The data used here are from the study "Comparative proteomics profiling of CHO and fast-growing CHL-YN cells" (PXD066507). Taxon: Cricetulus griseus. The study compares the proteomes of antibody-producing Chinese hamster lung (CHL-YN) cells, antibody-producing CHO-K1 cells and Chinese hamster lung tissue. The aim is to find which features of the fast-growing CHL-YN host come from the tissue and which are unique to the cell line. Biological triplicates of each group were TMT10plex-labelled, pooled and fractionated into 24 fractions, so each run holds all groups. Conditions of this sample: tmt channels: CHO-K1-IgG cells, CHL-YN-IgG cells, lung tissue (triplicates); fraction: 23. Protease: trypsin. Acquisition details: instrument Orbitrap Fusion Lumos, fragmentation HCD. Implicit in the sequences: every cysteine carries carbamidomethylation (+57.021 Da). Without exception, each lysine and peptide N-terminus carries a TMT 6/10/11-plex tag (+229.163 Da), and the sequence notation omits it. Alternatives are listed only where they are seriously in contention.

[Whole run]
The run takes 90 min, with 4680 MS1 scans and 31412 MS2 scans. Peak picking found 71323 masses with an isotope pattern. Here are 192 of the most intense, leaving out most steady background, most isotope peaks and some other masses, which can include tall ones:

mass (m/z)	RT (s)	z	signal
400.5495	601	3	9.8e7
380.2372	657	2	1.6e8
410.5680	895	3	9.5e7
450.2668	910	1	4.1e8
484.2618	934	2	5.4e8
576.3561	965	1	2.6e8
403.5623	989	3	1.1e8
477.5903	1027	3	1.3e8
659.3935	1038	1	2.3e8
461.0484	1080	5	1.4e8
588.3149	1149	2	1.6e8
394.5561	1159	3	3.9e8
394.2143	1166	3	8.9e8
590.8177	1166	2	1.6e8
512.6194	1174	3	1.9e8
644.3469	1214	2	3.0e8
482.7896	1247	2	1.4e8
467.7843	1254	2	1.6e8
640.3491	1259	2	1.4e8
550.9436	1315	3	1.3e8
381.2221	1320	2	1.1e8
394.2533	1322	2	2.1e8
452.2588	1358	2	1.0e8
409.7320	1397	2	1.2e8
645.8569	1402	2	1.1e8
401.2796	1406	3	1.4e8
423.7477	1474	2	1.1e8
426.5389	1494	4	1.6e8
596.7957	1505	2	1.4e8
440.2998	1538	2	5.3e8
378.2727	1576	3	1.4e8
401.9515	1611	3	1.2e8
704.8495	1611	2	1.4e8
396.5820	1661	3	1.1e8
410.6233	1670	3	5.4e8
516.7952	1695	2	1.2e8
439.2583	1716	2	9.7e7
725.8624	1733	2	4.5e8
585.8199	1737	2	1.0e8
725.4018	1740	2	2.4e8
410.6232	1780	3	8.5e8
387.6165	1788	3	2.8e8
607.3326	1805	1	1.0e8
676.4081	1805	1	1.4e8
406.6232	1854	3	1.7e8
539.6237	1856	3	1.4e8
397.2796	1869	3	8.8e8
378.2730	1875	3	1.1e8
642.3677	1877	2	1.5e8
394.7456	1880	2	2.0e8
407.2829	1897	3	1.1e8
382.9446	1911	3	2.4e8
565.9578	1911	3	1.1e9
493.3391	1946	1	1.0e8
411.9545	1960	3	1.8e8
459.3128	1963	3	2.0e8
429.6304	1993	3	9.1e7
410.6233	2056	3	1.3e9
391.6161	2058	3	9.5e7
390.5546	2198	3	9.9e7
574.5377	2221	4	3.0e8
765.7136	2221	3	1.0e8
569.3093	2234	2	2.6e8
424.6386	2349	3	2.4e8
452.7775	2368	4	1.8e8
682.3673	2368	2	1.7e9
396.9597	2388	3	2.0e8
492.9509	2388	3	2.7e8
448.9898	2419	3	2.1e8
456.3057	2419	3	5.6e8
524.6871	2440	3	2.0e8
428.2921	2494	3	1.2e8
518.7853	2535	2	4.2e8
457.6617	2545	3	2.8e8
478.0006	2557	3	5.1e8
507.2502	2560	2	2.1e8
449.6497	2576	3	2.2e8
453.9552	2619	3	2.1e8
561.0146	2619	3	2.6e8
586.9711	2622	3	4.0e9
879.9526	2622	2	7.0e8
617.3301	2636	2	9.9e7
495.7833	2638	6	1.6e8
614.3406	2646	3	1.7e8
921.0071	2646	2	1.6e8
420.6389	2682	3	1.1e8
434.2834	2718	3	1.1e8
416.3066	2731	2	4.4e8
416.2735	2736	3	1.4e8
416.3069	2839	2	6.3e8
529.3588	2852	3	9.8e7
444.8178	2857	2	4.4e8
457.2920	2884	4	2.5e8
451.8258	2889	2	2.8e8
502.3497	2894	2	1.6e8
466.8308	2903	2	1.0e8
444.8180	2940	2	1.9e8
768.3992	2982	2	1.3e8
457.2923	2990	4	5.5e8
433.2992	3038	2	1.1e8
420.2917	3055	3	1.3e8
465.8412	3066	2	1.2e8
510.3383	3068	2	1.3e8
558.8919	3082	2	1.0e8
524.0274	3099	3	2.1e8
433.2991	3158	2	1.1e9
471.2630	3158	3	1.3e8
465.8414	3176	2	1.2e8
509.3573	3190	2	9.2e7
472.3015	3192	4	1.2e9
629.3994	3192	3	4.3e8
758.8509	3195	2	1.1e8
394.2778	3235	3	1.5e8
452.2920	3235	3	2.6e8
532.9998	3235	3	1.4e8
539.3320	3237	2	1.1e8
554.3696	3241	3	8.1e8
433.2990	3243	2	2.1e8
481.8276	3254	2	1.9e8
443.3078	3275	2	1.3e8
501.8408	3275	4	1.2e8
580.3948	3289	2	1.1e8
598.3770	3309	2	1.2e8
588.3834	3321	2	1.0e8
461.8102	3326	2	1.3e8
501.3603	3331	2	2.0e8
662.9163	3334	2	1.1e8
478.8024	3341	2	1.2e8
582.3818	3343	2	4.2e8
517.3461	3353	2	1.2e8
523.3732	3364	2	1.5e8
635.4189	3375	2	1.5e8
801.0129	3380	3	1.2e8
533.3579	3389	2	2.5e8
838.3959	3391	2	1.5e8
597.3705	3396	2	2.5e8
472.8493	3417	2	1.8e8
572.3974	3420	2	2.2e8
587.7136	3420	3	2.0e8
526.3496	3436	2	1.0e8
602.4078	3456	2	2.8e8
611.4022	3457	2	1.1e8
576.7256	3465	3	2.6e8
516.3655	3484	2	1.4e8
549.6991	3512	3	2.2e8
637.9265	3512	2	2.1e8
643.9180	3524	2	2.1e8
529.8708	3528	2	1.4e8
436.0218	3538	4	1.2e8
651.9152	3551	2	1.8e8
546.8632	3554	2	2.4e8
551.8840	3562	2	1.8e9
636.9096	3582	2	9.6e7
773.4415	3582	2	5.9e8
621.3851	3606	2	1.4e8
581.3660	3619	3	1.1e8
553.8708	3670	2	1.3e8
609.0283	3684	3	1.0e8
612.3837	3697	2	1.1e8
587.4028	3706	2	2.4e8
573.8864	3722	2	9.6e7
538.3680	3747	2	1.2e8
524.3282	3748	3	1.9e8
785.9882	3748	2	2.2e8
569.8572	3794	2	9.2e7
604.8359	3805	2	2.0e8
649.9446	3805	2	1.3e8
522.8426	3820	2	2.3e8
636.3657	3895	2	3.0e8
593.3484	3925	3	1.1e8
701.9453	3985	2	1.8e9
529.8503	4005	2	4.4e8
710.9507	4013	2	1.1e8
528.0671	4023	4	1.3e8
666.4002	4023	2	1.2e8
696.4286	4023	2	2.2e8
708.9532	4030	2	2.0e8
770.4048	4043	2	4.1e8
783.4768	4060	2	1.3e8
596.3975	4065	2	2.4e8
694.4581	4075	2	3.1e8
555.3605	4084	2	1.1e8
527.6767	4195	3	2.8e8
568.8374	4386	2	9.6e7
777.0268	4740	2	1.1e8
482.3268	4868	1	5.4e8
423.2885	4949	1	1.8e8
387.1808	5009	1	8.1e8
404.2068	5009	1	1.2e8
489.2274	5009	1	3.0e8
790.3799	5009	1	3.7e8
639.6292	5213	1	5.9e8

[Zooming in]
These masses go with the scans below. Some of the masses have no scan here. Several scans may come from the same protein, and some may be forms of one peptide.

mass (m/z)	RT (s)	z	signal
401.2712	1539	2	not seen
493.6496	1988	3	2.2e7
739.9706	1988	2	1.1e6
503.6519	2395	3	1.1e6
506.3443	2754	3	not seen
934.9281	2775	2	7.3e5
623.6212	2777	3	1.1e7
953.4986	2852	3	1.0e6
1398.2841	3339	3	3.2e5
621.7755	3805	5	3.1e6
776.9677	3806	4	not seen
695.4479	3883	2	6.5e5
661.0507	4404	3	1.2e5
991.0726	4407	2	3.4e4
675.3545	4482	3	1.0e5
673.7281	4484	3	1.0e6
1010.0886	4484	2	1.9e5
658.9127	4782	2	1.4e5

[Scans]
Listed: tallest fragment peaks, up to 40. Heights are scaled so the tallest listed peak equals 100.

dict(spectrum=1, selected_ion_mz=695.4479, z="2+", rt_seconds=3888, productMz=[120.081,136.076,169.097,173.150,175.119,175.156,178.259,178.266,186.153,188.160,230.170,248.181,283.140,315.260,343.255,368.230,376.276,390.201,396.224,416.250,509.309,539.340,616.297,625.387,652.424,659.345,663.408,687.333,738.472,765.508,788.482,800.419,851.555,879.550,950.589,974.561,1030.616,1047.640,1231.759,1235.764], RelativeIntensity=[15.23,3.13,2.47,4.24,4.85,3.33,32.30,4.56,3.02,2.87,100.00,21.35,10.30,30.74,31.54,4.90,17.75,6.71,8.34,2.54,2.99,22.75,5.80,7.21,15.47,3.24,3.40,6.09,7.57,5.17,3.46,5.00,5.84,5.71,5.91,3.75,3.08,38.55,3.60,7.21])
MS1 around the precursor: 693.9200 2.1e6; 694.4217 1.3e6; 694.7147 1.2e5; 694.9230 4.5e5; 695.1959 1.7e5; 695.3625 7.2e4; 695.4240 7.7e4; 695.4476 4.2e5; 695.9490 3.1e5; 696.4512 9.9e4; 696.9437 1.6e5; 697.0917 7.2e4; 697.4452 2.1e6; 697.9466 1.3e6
Suggested sequence: LPANLLYK [high]
Protein: Integrator complex subunit 10 (H671_1g2262, A0A061IQG6)
Matched peaks: {"imm Y": 136.08, "int. PA": 169.10, "tag ion": 230.17, "int. PAN": 283.14, "a1": 315.26, "b1": 343.26, "y1": 376.28, "int. PANL": 396.22, "int. PANLL": 509.31, "y2": 539.34, "b4": 625.39, "y3": 652.42, "b5": 738.47, "y4": 765.51, "b6": 851.56, "y5": 879.55, "y6": 950.59, "y7-NH3": 1030.62, "y7": 1047.64}

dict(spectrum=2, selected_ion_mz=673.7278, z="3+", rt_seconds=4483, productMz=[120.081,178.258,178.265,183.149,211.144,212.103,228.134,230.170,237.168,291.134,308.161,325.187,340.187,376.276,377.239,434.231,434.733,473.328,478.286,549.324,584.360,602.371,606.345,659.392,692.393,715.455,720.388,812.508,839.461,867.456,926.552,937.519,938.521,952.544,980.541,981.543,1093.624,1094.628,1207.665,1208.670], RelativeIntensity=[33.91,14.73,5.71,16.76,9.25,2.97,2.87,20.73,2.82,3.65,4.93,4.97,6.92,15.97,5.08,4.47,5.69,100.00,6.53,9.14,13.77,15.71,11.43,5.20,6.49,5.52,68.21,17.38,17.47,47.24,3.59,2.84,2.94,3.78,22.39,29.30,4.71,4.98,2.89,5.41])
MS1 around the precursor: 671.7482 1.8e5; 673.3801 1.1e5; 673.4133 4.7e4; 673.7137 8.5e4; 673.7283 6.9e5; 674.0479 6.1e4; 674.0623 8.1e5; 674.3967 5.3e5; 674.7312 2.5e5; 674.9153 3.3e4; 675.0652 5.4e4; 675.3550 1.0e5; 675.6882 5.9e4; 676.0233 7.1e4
Suggested sequence: FTAGNFLINPLEPK [high]
Protein: non-specific serine/threonine protein kinase (Srpk1, A0A9J7F0Y2)
Matched peaks: {"imm F": 120.08, "int. PL-CO": 183.15, "int. PL": 211.14, "int. NP": 212.10, "int. IN": 228.13, "tag ion": 230.17, "y2^2+": 237.17, "int. INP": 325.19, "int. PLE": 340.19, "y1": 376.28, "b1": 377.24, "y2": 473.33, "b2": 478.29, "b3": 549.32, "y3-H2O": 584.36, "y3": 602.37, "b4": 606.35, "a5": 692.39, "y4": 715.46, "b5": 720.39, "y5": 812.51, "a6": 839.46, "b6": 867.46, "y6": 926.55, "a7": 952.54, "b7": 980.54, "b8": 1093.62, "b8 isotope": 1094.63, "b9": 1207.67}

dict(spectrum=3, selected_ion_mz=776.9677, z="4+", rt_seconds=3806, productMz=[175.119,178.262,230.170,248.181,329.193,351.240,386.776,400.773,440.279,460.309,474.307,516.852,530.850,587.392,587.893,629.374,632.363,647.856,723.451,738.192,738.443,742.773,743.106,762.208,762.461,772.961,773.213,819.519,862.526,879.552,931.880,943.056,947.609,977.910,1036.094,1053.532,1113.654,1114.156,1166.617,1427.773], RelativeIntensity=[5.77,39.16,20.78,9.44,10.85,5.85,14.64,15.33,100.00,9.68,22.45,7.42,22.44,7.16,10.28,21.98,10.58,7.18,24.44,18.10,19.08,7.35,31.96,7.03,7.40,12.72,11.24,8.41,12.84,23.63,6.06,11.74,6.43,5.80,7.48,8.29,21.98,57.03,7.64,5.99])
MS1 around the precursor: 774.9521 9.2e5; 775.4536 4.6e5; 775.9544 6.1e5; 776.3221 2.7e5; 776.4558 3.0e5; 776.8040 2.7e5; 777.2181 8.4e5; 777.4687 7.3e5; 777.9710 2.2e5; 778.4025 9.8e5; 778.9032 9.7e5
Suggested sequence: KNVFIIGATNRPDIIDPAILRPGR [fairly high]
Protein: Transitional endoplasmic reticulum ATPase (Vcp, A0A8C2N386)
Matched peaks: {"y1": 175.12, "tag ion": 230.17, "y3": 329.19, "b2^2+": 351.24, "b3^2+": 400.77, "y8^2+": 440.28, "b4^2+": 474.31, "b5^2+": 530.85, "b6^2+": 587.39, "b6^2+ isotope": 587.89, "b16^3+": 742.77, "y8-NH3": 862.53, "y8": 879.55, "b13^2+": 943.06, "b4": 947.61, "b16^2+": 1113.65, "b16^2+ isotope": 1114.16}

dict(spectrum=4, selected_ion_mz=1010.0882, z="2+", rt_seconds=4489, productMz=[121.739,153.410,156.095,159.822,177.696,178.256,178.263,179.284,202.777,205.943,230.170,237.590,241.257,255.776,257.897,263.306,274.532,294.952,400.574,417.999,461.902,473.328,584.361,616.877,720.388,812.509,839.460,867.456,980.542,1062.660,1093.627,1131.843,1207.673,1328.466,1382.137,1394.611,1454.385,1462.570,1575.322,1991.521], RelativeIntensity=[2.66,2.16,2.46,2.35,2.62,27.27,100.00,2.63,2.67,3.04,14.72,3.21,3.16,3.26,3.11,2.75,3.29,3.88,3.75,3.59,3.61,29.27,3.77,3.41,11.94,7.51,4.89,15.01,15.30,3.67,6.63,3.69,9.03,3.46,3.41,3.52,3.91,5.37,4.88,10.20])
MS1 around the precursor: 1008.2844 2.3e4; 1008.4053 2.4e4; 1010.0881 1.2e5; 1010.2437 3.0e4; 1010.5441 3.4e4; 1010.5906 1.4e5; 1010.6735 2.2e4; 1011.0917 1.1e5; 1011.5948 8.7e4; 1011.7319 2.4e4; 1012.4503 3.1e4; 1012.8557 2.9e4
Same neutral mass as scan 2, in a different charge state and at about the same time. Recurring here: that scan's b5, b6, b7, b8, b9, y2 and y5.
Suggested sequence: FTAGNFLINPLEPK [fairly high]
Protein: non-specific serine/threonine protein kinase (Srpk1, A0A9J7F0Y2)
Matched peaks: {"tag ion": 230.17, "y2": 473.33, "y3-H2O": 584.36, "b5": 720.39, "y5": 812.51, "a6": 839.46, "b6": 867.46, "b7": 980.54, "b8": 1093.63, "b9": 1207.67}

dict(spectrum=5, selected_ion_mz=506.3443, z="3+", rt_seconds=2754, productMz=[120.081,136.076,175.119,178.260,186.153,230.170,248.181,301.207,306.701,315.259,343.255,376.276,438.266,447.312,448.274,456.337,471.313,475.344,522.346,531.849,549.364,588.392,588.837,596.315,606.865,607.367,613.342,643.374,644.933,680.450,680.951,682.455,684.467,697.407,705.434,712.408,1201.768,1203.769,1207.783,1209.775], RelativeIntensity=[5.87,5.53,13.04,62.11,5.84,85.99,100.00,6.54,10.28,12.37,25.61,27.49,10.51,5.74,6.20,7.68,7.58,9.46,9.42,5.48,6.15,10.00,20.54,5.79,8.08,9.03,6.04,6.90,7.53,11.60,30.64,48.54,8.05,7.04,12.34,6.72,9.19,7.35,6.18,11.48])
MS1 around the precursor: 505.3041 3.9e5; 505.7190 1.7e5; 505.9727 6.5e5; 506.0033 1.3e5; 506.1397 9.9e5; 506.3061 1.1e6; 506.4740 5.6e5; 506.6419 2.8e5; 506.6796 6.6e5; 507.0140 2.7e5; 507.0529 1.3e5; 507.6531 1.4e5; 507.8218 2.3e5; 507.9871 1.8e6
Suggested sequence: none found

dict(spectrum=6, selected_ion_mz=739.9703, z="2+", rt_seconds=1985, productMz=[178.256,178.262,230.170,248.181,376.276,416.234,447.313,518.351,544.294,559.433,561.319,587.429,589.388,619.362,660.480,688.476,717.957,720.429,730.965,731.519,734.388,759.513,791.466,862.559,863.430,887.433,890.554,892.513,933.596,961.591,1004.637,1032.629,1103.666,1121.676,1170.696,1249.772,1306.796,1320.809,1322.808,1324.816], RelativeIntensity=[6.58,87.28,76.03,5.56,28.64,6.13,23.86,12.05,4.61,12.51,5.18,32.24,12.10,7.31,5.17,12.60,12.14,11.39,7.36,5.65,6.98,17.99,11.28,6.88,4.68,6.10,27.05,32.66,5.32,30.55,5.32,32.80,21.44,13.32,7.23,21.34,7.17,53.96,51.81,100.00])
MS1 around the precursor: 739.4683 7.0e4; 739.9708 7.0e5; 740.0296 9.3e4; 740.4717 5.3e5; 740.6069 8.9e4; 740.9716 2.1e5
Suggested sequence: KTAMAAAK [high]
Protein: Large ribosomal subunit protein eL24 (Rpl24, A0A8C2M7D0)
Matched peaks: {"tag ion": 230.17, "y1": 376.28, "y2": 447.31, "y3": 518.35, "a1": 559.43, "b1": 587.43, "y4": 589.39, "a2": 660.48, "b2": 688.48, "y5": 720.43, "precursor-H2O^2+": 730.97, "a3": 731.52, "b3": 759.51, "y6": 791.47, "a4": 862.56, "b4": 890.55, "y7": 892.51, "a5": 933.60, "b5": 961.59, "a6": 1004.64, "b6": 1032.63, "b7": 1103.67}

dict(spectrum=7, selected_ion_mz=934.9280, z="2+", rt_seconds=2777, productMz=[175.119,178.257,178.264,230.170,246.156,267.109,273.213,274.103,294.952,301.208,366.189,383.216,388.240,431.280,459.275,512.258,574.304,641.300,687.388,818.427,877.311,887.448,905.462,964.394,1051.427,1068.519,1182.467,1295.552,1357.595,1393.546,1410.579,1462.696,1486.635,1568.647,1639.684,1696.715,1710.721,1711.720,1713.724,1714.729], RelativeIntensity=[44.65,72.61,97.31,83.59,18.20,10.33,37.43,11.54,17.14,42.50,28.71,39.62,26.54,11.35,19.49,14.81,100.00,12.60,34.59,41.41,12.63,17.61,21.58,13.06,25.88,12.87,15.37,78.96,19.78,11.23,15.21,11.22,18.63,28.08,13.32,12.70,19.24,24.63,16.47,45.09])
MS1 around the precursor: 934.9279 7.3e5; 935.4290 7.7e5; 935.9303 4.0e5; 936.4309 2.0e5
Suggested sequence: ASADLMSYCEEHAR [high]
Protein: Guanine nucleotide-binding protein subunit gamma (Gng12, G3I7T9)
Matched peaks: {"y1": 175.12, "tag ion": 230.17, "y2": 246.16, "int. EH": 267.11, "a1": 273.21, "int. SAD": 274.10, "b1": 301.21, "y3-NH3": 366.19, "y3": 383.22, "b2": 388.24, "a3": 431.28, "b3": 459.28, "y4": 512.26, "b4": 574.30, "y5": 641.30, "b5": 687.39, "b6": 818.43, "b7-H2O": 887.45, "b7": 905.46, "y7": 964.39, "y8": 1051.43, "b8": 1068.52, "y9": 1182.47, "y10": 1295.55, "b10": 1357.60, "y11-NH3": 1393.55, "y11": 1410.58, "b11": 1486.64, "y13": 1568.65}

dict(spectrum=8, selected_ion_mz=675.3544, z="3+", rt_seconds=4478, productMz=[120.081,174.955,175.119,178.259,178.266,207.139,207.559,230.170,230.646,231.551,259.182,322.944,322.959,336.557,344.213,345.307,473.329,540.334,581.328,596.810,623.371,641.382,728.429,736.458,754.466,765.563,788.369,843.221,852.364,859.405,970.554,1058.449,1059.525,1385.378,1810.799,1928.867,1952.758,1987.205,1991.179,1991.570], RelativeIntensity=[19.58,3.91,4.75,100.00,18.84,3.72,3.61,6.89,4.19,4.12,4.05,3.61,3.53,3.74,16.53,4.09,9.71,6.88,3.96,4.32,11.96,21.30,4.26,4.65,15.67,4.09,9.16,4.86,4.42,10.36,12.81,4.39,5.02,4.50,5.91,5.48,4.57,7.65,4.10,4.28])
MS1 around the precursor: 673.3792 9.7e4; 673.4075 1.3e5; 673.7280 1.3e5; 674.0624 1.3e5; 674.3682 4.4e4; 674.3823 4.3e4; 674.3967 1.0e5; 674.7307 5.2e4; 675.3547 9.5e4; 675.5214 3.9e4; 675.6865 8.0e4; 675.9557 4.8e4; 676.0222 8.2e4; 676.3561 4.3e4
Suggested sequence: NPVTIFSLATNEM(ox)WR [fairly high]
Protein: Single-stranded DNA-binding protein (Ssbp1, G3HGL0)
Matched peaks: {"imm F": 120.08, "y1": 175.12, "tag ion": 230.17, "b1": 344.21, "b3": 540.33, "b4-H2O": 623.37, "b4": 641.38, "b5-H2O": 736.46, "b5": 754.47, "y6-CH4SO": 788.37, "y6": 852.36, "y7-CH4SO": 859.41, "b7-H2O": 970.55, "y9-CH4SO": 1059.53}

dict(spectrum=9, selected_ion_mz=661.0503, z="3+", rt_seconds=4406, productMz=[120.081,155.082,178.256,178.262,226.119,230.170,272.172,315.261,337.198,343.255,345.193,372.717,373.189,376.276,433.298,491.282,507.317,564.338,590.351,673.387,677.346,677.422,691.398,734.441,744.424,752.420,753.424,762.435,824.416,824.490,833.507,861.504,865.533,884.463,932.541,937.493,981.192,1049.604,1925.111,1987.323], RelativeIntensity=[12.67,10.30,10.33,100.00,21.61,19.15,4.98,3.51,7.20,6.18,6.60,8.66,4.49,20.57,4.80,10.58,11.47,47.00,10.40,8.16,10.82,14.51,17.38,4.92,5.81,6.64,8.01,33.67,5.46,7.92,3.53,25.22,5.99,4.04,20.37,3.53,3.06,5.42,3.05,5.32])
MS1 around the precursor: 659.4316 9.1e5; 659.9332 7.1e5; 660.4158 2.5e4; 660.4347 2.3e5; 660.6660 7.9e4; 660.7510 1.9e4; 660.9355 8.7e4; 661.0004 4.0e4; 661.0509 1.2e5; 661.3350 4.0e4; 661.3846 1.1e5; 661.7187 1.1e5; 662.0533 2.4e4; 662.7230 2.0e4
Suggested sequence: NFVTAVAPGAFLGMK [high]
Protein: Insulin-like growth factor-binding protein complex acid labile subunit (Igfals, A0A9J7KBE7)
Matched peaks: {"imm F": 120.08, "int. PG": 155.08, "int. APG": 226.12, "tag ion": 230.17, "int. PGAF": 373.19, "y1": 376.28, "b2": 491.28, "y2": 507.32, "y3": 564.34, "b3": 590.35, "b4-H2O": 673.39, "y4": 677.42, "b4": 691.40, "a5": 734.44, "b5-H2O": 744.42, "b5": 762.44, "y5": 824.49, "a6": 833.51, "b6": 861.50, "b7": 932.54, "y8": 1049.60}

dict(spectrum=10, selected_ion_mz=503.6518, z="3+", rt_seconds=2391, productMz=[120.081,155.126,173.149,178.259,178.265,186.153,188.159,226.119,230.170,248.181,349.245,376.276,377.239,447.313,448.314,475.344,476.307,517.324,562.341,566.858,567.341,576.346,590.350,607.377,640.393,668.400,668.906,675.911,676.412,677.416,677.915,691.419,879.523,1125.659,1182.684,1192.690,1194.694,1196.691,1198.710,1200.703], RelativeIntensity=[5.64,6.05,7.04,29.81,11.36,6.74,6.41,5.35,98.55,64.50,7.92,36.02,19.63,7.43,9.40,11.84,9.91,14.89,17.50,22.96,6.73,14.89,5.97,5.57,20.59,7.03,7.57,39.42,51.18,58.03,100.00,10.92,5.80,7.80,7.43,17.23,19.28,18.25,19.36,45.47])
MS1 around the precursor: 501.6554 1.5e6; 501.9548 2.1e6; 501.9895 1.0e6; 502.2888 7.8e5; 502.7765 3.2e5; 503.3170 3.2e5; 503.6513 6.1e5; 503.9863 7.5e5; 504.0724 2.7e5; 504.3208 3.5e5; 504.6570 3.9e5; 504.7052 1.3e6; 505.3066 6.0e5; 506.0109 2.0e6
Suggested sequence: FVNKGEK [high]
Protein: H/ACA ribonucleoprotein complex subunit 2 (Nhp2, G3H2E1)
Matched peaks: {"imm F": 120.08, "tag ion": 230.17, "a1": 349.25, "y1": 376.28, "b1": 377.24, "a2": 448.31, "b2": 476.31, "y5^2+": 517.32, "y3": 562.34, "y6^2+": 566.86, "b6^2+": 567.34, "b3": 590.35}

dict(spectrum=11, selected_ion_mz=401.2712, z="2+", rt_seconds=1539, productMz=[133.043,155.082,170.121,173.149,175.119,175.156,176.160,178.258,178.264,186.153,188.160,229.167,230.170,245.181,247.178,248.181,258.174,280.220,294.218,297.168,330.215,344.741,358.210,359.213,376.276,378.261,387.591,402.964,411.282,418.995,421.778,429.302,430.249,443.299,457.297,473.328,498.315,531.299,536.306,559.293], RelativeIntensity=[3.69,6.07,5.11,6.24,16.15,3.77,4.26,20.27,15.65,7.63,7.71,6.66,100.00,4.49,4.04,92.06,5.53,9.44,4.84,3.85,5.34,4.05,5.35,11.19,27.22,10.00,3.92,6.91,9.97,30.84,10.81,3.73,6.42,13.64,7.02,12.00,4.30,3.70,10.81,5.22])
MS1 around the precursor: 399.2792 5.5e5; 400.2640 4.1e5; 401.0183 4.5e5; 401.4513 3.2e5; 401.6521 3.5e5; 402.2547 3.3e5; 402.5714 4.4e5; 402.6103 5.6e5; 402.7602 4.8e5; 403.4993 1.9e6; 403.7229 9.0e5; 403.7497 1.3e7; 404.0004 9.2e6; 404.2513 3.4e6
Suggested sequence: none found

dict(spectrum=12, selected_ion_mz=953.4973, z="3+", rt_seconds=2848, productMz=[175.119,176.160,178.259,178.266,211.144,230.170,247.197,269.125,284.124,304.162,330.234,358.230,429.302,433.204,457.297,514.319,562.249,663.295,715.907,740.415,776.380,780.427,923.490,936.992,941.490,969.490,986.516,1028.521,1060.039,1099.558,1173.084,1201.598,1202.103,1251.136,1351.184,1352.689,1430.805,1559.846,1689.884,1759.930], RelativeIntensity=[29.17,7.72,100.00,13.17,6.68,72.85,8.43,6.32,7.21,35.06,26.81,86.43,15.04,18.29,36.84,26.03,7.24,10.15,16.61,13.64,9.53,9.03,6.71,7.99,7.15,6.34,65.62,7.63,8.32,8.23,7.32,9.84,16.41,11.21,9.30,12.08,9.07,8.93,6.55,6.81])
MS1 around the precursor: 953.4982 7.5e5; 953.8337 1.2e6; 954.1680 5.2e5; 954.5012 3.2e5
Suggested sequence: QVGPEGSGSAAEESKPILTEEER [high]
Protein: UBX domain-containing protein 1 (LOC113830638, A0A061IF88)
Matched peaks: {"y1": 175.12, "int. PI": 211.14, "tag ion": 230.17, "int. GPE": 284.12, "y2": 304.16, "a1": 330.23, "b1": 358.23, "a2": 429.30, "y3": 433.20, "b2": 457.30, "b3": 514.32, "y4": 562.25, "y5": 663.30, "y10^2+": 715.91, "b5": 740.42, "y6": 776.38, "y11^2+": 780.43, "b15^2+": 936.99, "b8": 941.49, "y8-NH3": 969.49, "y8": 986.52, "b9": 1028.52, "y18^2+": 1060.04, "b10": 1099.56, "y20^2+": 1173.08, "y21^2+": 1201.60, "y21^2+ isotope": 1202.10, "y22^2+": 1251.14, "y10": 1430.81, "y11": 1559.85, "y13": 1759.93}

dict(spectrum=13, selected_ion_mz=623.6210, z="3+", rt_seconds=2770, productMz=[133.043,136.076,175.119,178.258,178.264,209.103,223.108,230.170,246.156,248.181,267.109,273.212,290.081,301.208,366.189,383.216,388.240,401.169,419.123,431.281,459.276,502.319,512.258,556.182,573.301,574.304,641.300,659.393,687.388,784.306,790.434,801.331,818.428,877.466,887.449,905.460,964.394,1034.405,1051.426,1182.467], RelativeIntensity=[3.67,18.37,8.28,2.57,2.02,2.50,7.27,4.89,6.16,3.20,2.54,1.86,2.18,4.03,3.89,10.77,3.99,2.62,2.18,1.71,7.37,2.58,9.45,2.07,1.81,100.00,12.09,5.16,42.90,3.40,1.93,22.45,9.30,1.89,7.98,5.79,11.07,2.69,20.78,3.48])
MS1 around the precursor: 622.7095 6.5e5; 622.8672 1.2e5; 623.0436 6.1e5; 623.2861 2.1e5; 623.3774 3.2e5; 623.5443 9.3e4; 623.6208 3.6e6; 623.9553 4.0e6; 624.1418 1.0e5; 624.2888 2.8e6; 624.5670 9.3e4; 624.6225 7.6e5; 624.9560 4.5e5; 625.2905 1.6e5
The same neutral mass as scan 7, in a different charge state and at about the same time. Recurring here: that scan's y1, y2, y3, y4, y5, y7, y8 and y9.
Suggested sequence: ASADLMSYCEEHAR [high]
Protein: Guanine nucleotide-binding protein subunit gamma (Gng12, G3I7T9)
Matched peaks: {"imm C(cam)": 133.04, "imm Y": 136.08, "y1": 175.12, "int. HA": 209.10, "tag ion": 230.17, "y2": 246.16, "int. EH": 267.11, "a1": 273.21, "int. CE": 290.08, "b1": 301.21, "y3-NH3": 366.19, "y3": 383.22, "b2": 388.24, "y6^2+": 401.17, "int. CEE": 419.12, "a3": 431.28, "b3": 459.28, "y4": 512.26, "int. CEEH": 556.18, "b4": 574.30, "y5": 641.30, "a5": 659.39, "b5": 687.39, "y6-NH3": 784.31, "a6": 790.43, "y6": 801.33, "b6": 818.43, "a7": 877.47, "b7-H2O": 887.45, "b7": 905.46, "y7": 964.39, "y8-NH3": 1034.41, "y8": 1051.43, "y9": 1182.47}

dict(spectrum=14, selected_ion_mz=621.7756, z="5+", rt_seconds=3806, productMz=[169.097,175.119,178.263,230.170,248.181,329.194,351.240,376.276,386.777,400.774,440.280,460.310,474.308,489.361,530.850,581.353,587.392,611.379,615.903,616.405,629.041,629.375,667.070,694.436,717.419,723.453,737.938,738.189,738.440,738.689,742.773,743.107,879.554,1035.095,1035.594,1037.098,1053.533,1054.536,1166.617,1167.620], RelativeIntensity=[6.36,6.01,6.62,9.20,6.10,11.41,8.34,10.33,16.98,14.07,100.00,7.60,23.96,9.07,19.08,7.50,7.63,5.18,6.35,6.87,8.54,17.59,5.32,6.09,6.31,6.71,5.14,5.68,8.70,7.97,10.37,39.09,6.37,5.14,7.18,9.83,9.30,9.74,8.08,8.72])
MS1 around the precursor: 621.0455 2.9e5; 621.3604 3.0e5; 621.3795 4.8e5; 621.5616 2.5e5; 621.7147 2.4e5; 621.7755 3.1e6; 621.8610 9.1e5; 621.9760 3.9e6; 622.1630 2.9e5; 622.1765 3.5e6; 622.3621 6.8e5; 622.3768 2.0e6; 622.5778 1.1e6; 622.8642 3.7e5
The same neutral mass as scan 3, in a different charge state and at about the same time. Shared peaks include scan 3's b4^2+, b5^2+, b6^2+, b16^3+, y1, y3, y8 and y8^2+.
Suggested sequence: KNVFIIGATNRPDIIDPAILRPGR [fairly high]
Protein: Transitional endoplasmic reticulum ATPase (Vcp, A0A8C2N386)
Matched peaks: {"int. PA": 169.10, "y1": 175.12, "tag ion": 230.17, "y3": 329.19, "b2^2+": 351.24, "b3^2+": 400.77, "y8^2+": 440.28, "b4^2+": 474.31, "b5^2+": 530.85, "y5-NH3": 581.35, "b6^2+": 587.39, "b7^2+": 615.90, "b7^2+ isotope": 616.41, "b13^3+": 629.04, "b13^3+ isotope": 629.38, "y6-NH3": 694.44, "b16^3+": 742.77, "y8": 879.55}

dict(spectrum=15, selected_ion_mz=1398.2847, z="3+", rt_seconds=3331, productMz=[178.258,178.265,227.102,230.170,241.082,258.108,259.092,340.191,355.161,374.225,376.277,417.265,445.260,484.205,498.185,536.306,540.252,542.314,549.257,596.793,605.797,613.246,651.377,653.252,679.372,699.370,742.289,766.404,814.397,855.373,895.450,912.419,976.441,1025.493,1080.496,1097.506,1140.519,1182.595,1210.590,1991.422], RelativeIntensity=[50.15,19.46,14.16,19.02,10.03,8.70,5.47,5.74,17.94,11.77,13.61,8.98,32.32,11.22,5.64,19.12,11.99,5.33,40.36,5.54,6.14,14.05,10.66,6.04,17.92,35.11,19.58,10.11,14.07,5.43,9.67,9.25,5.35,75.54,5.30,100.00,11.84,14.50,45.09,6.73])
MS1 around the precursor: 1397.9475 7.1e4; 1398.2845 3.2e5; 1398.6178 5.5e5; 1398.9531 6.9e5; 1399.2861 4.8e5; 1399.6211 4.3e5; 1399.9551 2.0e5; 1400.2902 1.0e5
Suggested sequence: GSAPHSESDIPEQEEEILGSDDDEQEDPNDYCK [fairly high]
Protein: non-specific serine/threonine protein kinase (Srpk1, A0A9J7F0Y2)
Matched peaks: {"int. PE": 227.10, "tag ion": 230.17, "int. EE-H2O": 241.08, "int. EQ": 258.11, "int. EE": 259.09, "b5^2+": 340.19, "int. PEQ": 355.16, "b2": 374.23, "y1": 376.28, "a3": 417.27, "b3": 445.26, "int. PEQE": 484.21, "y2": 536.31, "b9-H2O^2+": 540.25, "b4": 542.31, "b9^2+": 549.26, "b10-H2O^2+": 596.79, "b10^2+": 605.80, "int. PEQEE": 613.25, "a5": 651.38, "int. PHSESD": 653.25, "b5": 679.37, "y3": 699.37, "int. PEQEEE": 742.29, "b6": 766.40, "y4": 814.40, "b7": 895.45, "b16^2+": 976.44, "y6": 1025.49, "b9": 1097.51, "y7": 1140.52, "a10": 1182.60, "b10": 1210.59}

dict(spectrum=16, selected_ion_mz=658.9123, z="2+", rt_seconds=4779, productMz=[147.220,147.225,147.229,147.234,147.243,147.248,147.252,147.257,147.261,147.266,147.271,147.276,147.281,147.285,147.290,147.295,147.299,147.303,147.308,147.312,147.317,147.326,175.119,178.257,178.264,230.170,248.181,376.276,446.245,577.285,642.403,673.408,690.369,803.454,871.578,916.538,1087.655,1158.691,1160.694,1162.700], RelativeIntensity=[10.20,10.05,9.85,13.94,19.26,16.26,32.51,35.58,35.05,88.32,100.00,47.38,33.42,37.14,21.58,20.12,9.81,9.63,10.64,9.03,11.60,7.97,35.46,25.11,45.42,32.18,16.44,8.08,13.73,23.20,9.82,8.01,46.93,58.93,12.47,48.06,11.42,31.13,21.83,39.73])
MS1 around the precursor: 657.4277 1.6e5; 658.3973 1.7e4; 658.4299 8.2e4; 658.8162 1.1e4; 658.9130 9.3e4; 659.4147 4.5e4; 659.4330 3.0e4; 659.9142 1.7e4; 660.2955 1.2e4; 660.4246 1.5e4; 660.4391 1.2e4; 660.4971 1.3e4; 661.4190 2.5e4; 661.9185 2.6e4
Suggested sequence: SEMLLLLLR [high]
Protein: Integrator complex subunit 10 (H671_1g2262, A0A061IQG6)
Matched peaks: {"y1": 175.12, "tag ion": 230.17, "b2": 446.25, "b3": 577.29, "b4": 690.37, "b5": 803.45, "y7": 871.58, "b6": 916.54}

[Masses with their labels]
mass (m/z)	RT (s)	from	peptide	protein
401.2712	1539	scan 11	unknown	-
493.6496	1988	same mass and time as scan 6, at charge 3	KTAMAAAK	Rpl24
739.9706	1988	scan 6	KTAMAAAK	Rpl24
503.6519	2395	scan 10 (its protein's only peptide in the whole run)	FVNKGEK	Nhp2 (rests on one peptide)
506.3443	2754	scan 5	unknown	-
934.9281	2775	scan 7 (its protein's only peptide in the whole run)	ASADLMSYCEEHAR	Gng12 (rests on one peptide)
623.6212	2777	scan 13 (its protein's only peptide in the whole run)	ASADLMSYCEEHAR	Gng12 (rests on one peptide)
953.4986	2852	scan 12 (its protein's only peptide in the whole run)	QVGPEGSGSAAEESKPILTEEER	UBX domain-containing protein 1 (A0A061IF88) (rests on one peptide)
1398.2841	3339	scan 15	GSAPHSESDIPEQEEEILGSDDDEQEDPNDYCK	Srpk1
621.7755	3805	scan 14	KNVFIIGATNRPDIIDPAILRPGR	Vcp
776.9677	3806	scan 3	KNVFIIGATNRPDIIDPAILRPGR	Vcp
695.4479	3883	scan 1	LPANLLYK	Integrator complex subunit 10 (A0A061IQG6)
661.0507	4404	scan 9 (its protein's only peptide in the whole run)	NFVTAVAPGAFLGMK	Igfals (rests on one peptide)
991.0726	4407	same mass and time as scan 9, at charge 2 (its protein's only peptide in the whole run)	NFVTAVAPGAFLGMK	Igfals (rests on one peptide)
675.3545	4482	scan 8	NPVTIFSLATNEM(ox)WR	Ssbp1
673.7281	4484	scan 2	FTAGNFLINPLEPK	Srpk1
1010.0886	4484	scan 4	FTAGNFLINPLEPK	Srpk1
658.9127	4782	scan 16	SEMLLLLLR	Integrator complex subunit 10 (A0A061IQG6)

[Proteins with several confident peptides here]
- Scans 1 and 16: 2 peptides of Integrator complex subunit 10 (H671_1g2262, A0A061IQG6). These scans cover residues 190-198 and 251-258 of its 797 residues.
- Scans 2, 4 and 15: 2 peptides of non-specific serine/threonine protein kinase (Srpk1, A0A9J7F0Y2). These scans cover residues 84-116 and 519-532 of its 701 residues.